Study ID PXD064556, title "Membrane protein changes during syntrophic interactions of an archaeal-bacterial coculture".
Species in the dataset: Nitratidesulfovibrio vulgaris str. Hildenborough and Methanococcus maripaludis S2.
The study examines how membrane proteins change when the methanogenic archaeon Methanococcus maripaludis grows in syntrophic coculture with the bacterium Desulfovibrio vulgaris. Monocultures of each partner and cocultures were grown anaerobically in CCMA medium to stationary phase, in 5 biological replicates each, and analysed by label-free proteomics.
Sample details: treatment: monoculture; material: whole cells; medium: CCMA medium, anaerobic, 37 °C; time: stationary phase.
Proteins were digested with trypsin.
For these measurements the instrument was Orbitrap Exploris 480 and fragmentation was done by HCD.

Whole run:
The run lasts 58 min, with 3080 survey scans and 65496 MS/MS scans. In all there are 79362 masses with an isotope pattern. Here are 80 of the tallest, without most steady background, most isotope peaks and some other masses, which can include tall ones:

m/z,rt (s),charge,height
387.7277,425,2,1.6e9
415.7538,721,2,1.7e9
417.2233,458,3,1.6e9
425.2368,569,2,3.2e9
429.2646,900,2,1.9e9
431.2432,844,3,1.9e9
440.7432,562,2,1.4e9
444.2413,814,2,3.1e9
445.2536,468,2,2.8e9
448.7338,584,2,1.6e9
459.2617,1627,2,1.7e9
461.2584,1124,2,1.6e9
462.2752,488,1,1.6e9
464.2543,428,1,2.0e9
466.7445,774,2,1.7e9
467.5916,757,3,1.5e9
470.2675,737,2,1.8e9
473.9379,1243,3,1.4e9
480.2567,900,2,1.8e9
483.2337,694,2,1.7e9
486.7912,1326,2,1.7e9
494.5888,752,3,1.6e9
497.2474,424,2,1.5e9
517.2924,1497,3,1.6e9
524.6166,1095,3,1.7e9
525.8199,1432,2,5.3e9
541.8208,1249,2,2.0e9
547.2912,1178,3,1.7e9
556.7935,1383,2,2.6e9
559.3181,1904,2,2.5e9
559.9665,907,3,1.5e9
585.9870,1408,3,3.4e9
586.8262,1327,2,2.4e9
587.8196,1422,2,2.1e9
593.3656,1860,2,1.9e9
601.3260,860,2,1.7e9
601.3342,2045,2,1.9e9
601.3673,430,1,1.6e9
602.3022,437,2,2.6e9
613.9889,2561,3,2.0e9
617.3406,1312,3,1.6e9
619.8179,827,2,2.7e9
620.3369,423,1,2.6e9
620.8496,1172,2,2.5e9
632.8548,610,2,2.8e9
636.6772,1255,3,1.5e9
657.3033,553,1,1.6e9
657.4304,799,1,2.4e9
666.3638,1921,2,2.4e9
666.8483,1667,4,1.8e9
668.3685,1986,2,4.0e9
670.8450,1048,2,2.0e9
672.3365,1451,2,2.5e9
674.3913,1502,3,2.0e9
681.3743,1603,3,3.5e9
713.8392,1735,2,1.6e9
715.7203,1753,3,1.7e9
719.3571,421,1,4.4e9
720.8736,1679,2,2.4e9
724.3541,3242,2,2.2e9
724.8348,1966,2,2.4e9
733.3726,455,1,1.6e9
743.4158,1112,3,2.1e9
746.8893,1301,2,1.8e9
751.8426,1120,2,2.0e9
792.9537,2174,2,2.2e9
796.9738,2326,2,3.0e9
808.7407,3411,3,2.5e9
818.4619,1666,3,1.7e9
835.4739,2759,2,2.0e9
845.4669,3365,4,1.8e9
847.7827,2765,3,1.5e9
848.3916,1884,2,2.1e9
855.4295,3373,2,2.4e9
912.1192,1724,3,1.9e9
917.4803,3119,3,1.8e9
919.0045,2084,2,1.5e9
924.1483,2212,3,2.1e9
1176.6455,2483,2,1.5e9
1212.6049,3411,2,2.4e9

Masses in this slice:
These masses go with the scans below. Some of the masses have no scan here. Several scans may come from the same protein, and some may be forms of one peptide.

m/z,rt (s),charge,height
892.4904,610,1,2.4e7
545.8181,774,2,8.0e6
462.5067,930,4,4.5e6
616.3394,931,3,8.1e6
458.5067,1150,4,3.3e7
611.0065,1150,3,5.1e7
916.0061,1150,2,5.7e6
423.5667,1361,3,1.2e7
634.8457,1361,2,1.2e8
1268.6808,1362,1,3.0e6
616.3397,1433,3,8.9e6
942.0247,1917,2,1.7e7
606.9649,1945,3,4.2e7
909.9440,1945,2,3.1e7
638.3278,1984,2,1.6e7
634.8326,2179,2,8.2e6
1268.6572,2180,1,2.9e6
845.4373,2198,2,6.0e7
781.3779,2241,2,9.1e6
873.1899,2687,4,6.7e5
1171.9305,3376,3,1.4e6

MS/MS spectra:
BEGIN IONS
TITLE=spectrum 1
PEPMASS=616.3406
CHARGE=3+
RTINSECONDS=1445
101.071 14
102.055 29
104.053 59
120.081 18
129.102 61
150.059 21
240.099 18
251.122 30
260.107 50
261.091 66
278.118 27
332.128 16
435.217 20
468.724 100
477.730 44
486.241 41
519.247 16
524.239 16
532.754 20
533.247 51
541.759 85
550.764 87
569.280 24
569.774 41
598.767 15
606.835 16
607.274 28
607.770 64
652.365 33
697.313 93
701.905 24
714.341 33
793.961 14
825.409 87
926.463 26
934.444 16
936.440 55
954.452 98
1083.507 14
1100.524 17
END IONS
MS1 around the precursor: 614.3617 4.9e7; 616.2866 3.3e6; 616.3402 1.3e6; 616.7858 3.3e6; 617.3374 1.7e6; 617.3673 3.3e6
Annotated peaks:
102.06  Imm-E
104.05  Imm-M
129.10  y1-H2O+
261.09  b2+
332.13  b3+
652.37  y12++
701.91  y13++
793.96  y15++
Peptide call: MEALVLVGH[Oxidation]GSRLPHSK
Posterior probability: 15%
Alternatives: MEALVLVGHGSRLPH[Oxidation]SK (confidence 15%)

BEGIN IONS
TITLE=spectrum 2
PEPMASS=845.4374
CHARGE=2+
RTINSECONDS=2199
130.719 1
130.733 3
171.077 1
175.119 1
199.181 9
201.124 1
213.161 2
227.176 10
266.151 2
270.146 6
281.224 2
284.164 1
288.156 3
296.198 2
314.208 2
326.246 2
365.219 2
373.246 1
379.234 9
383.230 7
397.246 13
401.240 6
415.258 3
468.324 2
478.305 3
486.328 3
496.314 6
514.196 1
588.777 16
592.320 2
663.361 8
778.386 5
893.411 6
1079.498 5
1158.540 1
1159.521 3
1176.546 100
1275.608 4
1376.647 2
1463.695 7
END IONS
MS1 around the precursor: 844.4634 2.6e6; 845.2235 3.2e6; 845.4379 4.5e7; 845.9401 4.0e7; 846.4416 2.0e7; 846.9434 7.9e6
Annotated peaks:
175.12  y1+
199.18  a2+
201.12  internal IS
227.18  b2+
270.15  internal STV-H2O
288.16  internal STV
296.20  b3-H2O+
314.21  b3+
397.25  b4-H2O+
401.24  internal ISTV
415.26  b4+
496.31  b5-H2O+
514.20  internal PWDD
588.78  y10++
592.32  y5+
663.36  y6+
778.39  y7+
893.41  y8+
1079.50  y9+
1158.54  y10-H2O+
1159.52  y10-NH3+
1176.55  y10+
1275.61  y11+
1376.65  y12+
1463.70  y13+
Peptide call: LISTVPWDDAGNFVR
Posterior probability: 99%

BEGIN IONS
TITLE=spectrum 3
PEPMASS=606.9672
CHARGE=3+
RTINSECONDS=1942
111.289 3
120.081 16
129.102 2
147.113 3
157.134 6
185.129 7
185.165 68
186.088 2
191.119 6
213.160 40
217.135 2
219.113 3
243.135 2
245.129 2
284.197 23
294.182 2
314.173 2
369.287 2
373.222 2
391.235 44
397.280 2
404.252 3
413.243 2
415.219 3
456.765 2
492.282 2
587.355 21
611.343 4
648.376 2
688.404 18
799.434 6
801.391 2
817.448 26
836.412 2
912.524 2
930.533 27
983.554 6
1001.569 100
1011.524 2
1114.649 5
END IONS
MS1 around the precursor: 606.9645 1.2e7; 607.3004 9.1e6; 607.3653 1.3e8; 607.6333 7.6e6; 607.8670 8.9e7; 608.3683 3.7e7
Annotated peaks:
120.08  Imm-F
129.10  y1-H2O+
147.11  y1+
191.12  a2+
219.11  b2+
404.25  y3+
648.38  y5+
836.41  y14++
Peptide call: FANAEEFSQFMIKEK
Posterior probability: 90%
Likely also present: VIALETPVPFK [z=2] - b2+ 213.16, b3+ 284.20, y2+ 294.18, y3+ 391.24, b4+ 397.28, y5+ 587.36, y6+ 688.40, y7+ 817.45, y8+ 930.53, y9+ 1001.57, y10+ 1114.65

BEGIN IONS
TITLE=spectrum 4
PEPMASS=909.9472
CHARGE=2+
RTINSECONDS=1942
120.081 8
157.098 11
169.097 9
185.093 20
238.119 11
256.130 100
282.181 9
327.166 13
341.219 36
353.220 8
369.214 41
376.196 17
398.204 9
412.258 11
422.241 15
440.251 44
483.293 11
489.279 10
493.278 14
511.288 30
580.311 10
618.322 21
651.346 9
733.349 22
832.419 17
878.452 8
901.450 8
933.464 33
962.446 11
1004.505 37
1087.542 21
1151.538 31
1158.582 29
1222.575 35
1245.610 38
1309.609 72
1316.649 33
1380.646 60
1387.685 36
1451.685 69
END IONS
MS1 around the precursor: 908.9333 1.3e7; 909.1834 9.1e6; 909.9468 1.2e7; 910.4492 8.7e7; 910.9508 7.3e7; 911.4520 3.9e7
Annotated peaks:
120.08  Imm-F
Peptide call: FANAEEFSQFMIKEK
Posterior probability: 60%
Likely also present: SPAIAASAM[Oxidation]ATVDELSGGR [z=2] - b2+ 185.09, b3+ 256.13, b4+ 369.21, y4+ 376.20, b5+ 440.25, y5+ 489.28, b6+ 511.29, y6+ 618.32, y7+ 733.35, y8+ 832.42, y9+ 933.46, y10+ 1004.51, b12+ 1087.54, y11+ 1151.54, y12+ 1222.58, y13+ 1309.61, y14+ 1380.65, y15+ 1451.69

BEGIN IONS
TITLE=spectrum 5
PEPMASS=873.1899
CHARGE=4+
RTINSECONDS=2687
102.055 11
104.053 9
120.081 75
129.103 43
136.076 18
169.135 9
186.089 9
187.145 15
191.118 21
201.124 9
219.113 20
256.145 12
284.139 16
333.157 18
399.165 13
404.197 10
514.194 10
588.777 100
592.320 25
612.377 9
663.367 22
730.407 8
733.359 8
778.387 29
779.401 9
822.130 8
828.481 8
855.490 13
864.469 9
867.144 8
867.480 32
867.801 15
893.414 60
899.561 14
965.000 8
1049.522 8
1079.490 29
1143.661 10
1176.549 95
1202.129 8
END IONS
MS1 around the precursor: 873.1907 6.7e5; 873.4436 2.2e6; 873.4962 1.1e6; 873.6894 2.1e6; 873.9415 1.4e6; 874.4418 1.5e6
Against scan 2, the neutral mass is about 1799.87 Da heavier. Recurring here: scan 2's y5+, y7+, y8+, y9+, y10+ and y10++.
Annotated peaks:
102.06  Imm-E
104.05  Imm-M
120.08  Imm-F
186.09  internal AN
191.12  a2+
201.12  internal IS
219.11  b2+
256.15  internal PW-CO
284.14  internal PW
333.16  b3+
399.17  internal PWD
404.20  b4+
514.19  internal PWDD
588.78  y10++
592.32  y5+
778.39  y7+
893.41  y8+
965.00  y17-H2O++
1079.49  y9+
1176.55  y10+
Peptide call: FANAEEFSQFMIKEKLISTVPWDDAGNFVR
Posterior probability: 90%

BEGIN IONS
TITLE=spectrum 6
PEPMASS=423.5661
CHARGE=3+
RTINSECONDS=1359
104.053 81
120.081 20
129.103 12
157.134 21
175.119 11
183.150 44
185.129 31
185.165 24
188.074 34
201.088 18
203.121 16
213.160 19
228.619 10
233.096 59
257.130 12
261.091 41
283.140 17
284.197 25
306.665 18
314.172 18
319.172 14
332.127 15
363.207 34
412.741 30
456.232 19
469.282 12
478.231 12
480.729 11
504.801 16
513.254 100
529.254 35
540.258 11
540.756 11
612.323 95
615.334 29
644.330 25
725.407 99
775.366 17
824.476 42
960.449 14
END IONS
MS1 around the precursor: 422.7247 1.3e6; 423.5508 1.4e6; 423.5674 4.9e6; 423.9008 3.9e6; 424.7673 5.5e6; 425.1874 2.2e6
Annotated peaks:
104.05  Imm-M
157.13  internal AL-CO
175.12  y1+
185.13  internal AL
185.17  internal LV-CO
201.09  internal EA
213.16  internal LV
228.62  y4++
233.10  a2+
257.13  y5++
261.09  b2+
284.20  internal ALV
306.67  y6++
314.17  internal EAL
319.17  y3+
332.13  b3+
363.21  y7++
412.74  y8++
456.23  y4+
469.28  y9++
504.80  y10++
513.25  y5+
612.32  y6+
725.41  y7+
824.48  y8+
Peptide call: MEALVLVGHGSR
Posterior probability: 99%

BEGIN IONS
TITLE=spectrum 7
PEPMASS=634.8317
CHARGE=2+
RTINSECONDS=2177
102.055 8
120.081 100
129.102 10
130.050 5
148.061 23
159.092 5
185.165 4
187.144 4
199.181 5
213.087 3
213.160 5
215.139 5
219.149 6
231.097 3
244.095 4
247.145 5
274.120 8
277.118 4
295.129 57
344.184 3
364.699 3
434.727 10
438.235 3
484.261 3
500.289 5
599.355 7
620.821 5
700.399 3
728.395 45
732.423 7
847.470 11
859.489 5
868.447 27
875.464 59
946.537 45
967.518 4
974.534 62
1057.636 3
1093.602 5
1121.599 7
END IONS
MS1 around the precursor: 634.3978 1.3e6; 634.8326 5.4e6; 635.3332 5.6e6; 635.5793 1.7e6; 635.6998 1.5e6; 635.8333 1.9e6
Annotated peaks:
102.06  Imm-E
120.08  Imm-F
130.05  y1-H2O+
148.06  y1+
187.14  internal LT-CO
213.09  internal TE-H2O
215.14  internal LT
219.15  internal FV-CO
231.10  internal TE
247.15  internal FV
277.12  y2-H2O+
295.13  y2+
344.18  internal LTE
364.70  b6++
438.24  b7++
500.29  b4+
599.36  b5+
700.40  a6+
728.40  b6+
847.47  a7+
875.46  b7+
946.54  a8+
974.53  b8+
1093.60  a9+
1121.60  b9+
Peptide call: RLTEVEFVFE
Posterior probability: 95%

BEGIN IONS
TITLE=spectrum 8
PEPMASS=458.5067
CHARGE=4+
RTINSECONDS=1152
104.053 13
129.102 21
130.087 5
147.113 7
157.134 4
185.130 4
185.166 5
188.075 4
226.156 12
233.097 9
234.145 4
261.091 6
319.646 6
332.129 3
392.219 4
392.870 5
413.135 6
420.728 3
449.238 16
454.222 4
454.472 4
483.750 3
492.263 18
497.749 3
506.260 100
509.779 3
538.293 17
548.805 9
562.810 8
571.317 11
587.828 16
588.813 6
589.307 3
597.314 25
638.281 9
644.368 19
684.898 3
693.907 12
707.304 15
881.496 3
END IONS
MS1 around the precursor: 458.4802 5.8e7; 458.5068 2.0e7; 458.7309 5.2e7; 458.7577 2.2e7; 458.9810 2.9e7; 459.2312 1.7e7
Against scan 6, this peptide measures about 562.32 Da heavier. The peaks in common include that scan's b2+ and b3+. Moved by the same mass, divided by the ion's charge: scan 6's y3+ to 881.50 (y8+ here), y4++ to 509.78 (y9++ here), y5++ to 538.29 (y10++ here), y6++ to 587.83 (y11++ here), y7++ to 644.37 (y12++ here).
Annotated peaks:
104.05  Imm-M
129.10  y1-H2O+
130.09  y1-NH3+
147.11  y1+
233.10  a2+
234.15  y2+
261.09  b2+
332.13  b3+
392.22  y11+++
509.78  y9++
538.29  y10++
587.83  y11++
644.37  y12++
684.90  y13-H2O++
693.91  y13++
881.50  y8+
Peptide call: MEALVLVGHGSRLPHSK
Posterior probability: 99%

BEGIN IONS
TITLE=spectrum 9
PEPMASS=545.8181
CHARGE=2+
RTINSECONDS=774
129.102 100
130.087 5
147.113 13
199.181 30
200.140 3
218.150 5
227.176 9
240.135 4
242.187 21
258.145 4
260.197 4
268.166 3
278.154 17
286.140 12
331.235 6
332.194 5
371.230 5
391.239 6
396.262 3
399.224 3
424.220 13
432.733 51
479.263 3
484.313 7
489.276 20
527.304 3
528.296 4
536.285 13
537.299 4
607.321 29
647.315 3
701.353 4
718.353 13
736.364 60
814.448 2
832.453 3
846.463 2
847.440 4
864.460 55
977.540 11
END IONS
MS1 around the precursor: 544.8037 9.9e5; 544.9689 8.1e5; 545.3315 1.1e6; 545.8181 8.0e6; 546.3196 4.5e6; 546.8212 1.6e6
Annotated peaks:
129.10  y1-H2O+
130.09  y1-NH3+
147.11  y1+
199.18  a2+
200.14  y2-H2O+
218.15  y2+
227.18  b2+
240.14  internal KE-H2O
242.19  internal LK
258.15  internal KE
332.19  y3+
371.23  internal LKE
424.22  y8-NH3++
432.73  y8++
479.26  y4+
484.31  b4+
489.28  y9++
536.29  y5+
537.30  prec-NH3++
607.32  y6+
718.35  y7-H2O+
736.36  y7+
847.44  y8-NH3+
864.46  y8+
977.54  y9+
Peptide call: ILKEAGFNAK
Posterior probability: 99%

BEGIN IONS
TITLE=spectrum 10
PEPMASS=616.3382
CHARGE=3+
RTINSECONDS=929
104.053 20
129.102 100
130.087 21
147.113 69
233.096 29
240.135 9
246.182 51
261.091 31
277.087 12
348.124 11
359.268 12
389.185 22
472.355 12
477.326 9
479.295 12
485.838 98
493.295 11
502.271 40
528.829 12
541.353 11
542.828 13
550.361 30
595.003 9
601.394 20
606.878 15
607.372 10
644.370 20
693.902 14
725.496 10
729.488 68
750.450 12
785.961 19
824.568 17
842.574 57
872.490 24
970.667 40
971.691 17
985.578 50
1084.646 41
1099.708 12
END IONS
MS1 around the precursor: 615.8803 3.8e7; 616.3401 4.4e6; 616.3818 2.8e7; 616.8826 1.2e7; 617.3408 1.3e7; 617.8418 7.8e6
Relative to scan 8, this peptide measures about 16.00 Da heavier. Recurring here: that scan's y1+, y12++ and y13++. Shifted by that mass: scan 8's b2+ to 277.09, b3+ to 348.12.
Annotated peaks:
104.05  Imm-M
129.10  y1-H2O+
130.09  y1-NH3+
147.11  y1+
277.09  b2+
348.12  b3+
595.00  prec-CH4SO+++
644.37  y12++
693.90  y13++
750.45  y14++
785.96  y15++
Peptide call: M[Oxidation]EALVLVGHGSRLPHSK
Posterior probability: 90%
Likely also present: MEKIKEIIVK [z=2] - y2+ 246.18, b2+ 261.09, y3+ 359.27, b3+ 389.19, y4+ 472.36, b4+ 502.27, y5+ 601.39, y6+ 729.49, y7+ 842.57, b7+ 872.49, y8+ 970.67, b8+ 985.58, b9+ 1084.65, y9+ 1099.71

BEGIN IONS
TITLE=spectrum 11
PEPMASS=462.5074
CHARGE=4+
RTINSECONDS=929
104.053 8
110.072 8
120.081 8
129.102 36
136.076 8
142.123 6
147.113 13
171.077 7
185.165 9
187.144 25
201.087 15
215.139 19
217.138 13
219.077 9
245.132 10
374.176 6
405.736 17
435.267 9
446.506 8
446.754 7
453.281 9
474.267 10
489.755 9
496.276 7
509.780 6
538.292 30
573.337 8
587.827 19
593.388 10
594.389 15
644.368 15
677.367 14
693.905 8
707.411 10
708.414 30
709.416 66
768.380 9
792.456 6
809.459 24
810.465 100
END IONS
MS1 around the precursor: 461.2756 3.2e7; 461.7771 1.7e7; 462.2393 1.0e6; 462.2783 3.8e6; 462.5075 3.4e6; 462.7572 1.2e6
The same neutral mass as scan 10, in a different charge state and at about the same time. Recurring here: scan 10's y1+, y12++ and y13++.
Annotated peaks:
104.05  Imm-M
110.07  Imm-H
129.10  y1-H2O+
147.11  y1+
446.51  prec-CH4SO++++
446.75  prec-CH4SO++++ 13C
496.28  b5-CH4SO+
509.78  y9++
538.29  y10++
587.83  y11++
644.37  y12++
693.91  y13++
Peptide call: M[Oxidation]EALVLVGHGSRLPHSK
Posterior probability: 90%

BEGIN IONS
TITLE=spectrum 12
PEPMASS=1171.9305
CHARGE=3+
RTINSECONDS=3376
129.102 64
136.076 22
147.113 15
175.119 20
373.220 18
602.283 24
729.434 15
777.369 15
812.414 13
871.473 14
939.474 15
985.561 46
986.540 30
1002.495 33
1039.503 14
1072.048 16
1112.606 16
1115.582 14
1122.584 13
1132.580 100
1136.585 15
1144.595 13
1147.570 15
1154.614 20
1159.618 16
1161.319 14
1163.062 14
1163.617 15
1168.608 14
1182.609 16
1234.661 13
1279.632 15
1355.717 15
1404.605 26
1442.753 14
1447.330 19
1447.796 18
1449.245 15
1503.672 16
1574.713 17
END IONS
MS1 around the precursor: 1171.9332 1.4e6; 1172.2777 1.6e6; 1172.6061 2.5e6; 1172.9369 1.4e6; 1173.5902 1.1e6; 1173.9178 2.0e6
Annotated peaks: no ion series assigned
Peptide call: unidentified

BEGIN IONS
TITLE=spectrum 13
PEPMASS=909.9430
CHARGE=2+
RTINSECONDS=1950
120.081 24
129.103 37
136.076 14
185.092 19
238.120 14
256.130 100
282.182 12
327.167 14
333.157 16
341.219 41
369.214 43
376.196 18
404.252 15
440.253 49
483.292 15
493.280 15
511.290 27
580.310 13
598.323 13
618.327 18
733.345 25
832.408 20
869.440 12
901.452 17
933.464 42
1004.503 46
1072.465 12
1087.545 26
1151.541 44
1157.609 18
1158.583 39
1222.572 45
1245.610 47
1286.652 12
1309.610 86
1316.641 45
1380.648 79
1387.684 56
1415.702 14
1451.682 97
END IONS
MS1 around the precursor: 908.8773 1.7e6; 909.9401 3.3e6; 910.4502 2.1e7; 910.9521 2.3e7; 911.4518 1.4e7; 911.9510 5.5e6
Annotated peaks:
120.08  Imm-F
129.10  y1-H2O+
333.16  b3+
404.25  y3+
1157.61  y9+
1286.65  y10+
1415.70  y11+
Peptide call: FANAEEFSQFMIKEK
Posterior probability: 90%
Likely also present: SPAIAASAM[Oxidation]ATVDELSGGR [z=2] - b2+ 185.09, b3+ 256.13, b4+ 369.21, y4+ 376.20, b5+ 440.25, b6+ 511.29, b7+ 598.32, y6+ 618.33, y9+ 933.46, y10+ 1004.50, b12+ 1087.55, y11+ 1151.54, y13+ 1309.61, y14+ 1380.65, y15+ 1451.68

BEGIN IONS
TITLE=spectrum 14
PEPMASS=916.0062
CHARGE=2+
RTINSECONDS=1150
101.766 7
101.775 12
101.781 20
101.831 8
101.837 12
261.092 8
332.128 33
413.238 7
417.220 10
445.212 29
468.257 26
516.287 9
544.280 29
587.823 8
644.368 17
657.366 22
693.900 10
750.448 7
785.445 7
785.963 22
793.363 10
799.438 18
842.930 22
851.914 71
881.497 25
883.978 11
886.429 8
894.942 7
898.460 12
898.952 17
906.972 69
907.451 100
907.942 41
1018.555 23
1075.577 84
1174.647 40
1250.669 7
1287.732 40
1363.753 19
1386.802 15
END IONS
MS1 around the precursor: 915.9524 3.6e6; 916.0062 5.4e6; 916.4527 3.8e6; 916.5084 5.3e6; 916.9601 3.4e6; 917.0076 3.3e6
The same neutral mass as scan 8, at another charge and at about the same time. The peaks in common include that scan's b2+, b3+, y8+, y11++, y12++ and y13++.
Annotated peaks:
261.09  b2+
332.13  b3+
413.24  internal EALV
417.22  a4+
445.21  b4+
468.26  y4+
516.29  a5+
544.28  b5+
587.82  y11++
644.37  y12++
657.37  b6+
693.90  y13++
750.45  y14++
785.96  y15++
799.44  b15++
881.50  y8+
1018.56  y9+
1075.58  y10+
1174.65  y11+
1250.67  b12+
1287.73  y12+
1363.75  b13+
1386.80  y13+
Peptide call: MEALVLVGHGSRLPHSK
Posterior probability: 99%

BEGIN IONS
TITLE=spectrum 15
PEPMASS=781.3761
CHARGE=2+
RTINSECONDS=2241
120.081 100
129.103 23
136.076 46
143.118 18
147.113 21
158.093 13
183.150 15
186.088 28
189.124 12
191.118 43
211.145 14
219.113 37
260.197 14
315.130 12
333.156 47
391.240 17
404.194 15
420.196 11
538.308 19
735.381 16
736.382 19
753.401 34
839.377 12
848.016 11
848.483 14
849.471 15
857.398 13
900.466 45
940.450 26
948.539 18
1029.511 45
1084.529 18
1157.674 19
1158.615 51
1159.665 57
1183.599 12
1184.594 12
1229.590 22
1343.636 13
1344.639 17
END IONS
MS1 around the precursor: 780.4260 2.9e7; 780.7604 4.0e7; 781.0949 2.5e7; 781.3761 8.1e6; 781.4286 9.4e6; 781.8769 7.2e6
Against scan 13, this peptide measures about 257.13 Da lighter. Recurring here: scan 13's b3+. Moved by the same mass: that scan's y3+ to 147.11 (y1+ here), y9+ to 900.47 (y7+ here), y10+ to 1029.51 (y8+ here).
Annotated peaks:
120.08  Imm-F
129.10  y1-H2O+
147.11  y1+
158.09  internal AN-CO
186.09  internal AN
191.12  a2+
219.11  b2+
260.20  y2+
315.13  internal NAE
333.16  b3+
391.24  y3+
404.19  b4+
538.31  y4+
735.38  y6-H2O+
753.40  y6+
900.47  y7+
1029.51  y8+
1229.59  y10+
1343.64  y11+
1344.64  y11+ 13C
Peptide call: FANAEEFSQFMIK
Posterior probability: 99%

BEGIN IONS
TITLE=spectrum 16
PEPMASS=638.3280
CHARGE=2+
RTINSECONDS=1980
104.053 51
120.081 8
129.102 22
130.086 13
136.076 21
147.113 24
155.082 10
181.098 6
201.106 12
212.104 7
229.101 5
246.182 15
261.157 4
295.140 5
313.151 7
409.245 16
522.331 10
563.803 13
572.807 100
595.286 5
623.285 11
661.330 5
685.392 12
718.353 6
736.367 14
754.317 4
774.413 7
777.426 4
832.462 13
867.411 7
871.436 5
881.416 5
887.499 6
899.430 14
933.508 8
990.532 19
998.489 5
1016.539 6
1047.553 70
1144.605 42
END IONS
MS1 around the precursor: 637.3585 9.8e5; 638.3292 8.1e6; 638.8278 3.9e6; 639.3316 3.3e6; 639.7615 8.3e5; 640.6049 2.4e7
Annotated peaks:
104.05  Imm-M
120.08  Imm-F
129.10  y1-H2O+
130.09  y1-NH3+
136.08  Imm-Y
147.11  y1+
155.08  internal PG
201.11  a2+
212.10  internal PGG
229.10  b2+
246.18  y2+
313.15  internal PGGT
409.25  y3+
522.33  y4+
563.80  y10-H2O++
572.81  y10++
623.29  internal PGGTFY
685.39  y5+
754.32  b7+
832.46  y6+
867.41  b8+
933.51  y7+
990.53  y8+
1047.55  y9+
1144.61  y10+
Peptide call: MPGGTFYLYVK
Posterior probability: 99%

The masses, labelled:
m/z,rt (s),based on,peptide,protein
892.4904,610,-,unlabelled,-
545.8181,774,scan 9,ILKEAGFNAK,dapL
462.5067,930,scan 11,M[Oxidation]EALVLVGHGSRLPHSK,cbiX
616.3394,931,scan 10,M[Oxidation]EALVLVGHGSRLPHSK,cbiX
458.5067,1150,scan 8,MEALVLVGHGSRLPHSK,cbiX
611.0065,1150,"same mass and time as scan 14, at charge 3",MEALVLVGHGSRLPHSK,cbiX
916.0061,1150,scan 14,MEALVLVGHGSRLPHSK,cbiX
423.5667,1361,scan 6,MEALVLVGHGSR,cbiX
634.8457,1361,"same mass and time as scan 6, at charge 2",MEALVLVGHGSR,cbiX
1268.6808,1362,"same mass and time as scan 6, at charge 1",MEALVLVGHGSR,cbiX
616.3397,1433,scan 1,MEALVLVGH[Oxidation]GSRLPHSK (only a guess),"cbiX, if the peptide is right"
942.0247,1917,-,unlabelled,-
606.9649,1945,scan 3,FANAEEFSQFMIKEK,dapL
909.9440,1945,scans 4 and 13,FANAEEFSQFMIKEK,dapL
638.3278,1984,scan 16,MPGGTFYLYVK,dapL
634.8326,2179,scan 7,RLTEVEFVFE,dapL
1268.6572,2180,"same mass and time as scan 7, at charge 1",RLTEVEFVFE,dapL
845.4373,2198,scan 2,LISTVPWDDAGNFVR,dapL
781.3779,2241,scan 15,FANAEEFSQFMIK,dapL
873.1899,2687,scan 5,FANAEEFSQFMIKEKLISTVPWDDAGNFVR,dapL
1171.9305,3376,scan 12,unlabelled,-

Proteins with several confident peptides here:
- Scans 2, 3, 5, 7, 9, 13, 15 and 16: 7 peptides of LL-diaminopimelate aminotransferase (dapL, Q6LX26). These scans cover residues 319-339, 350-379 and 407-416 of its 416 residues. Scan 4 may belong here too.
- Scans 6, 8, 10, 11 and 14: 2 peptides of Sirohydrochlorin cobaltochelatase (cbiX, P61819). These scans cover residues 1-17 of its 144 residues. Scan 1 may belong here too.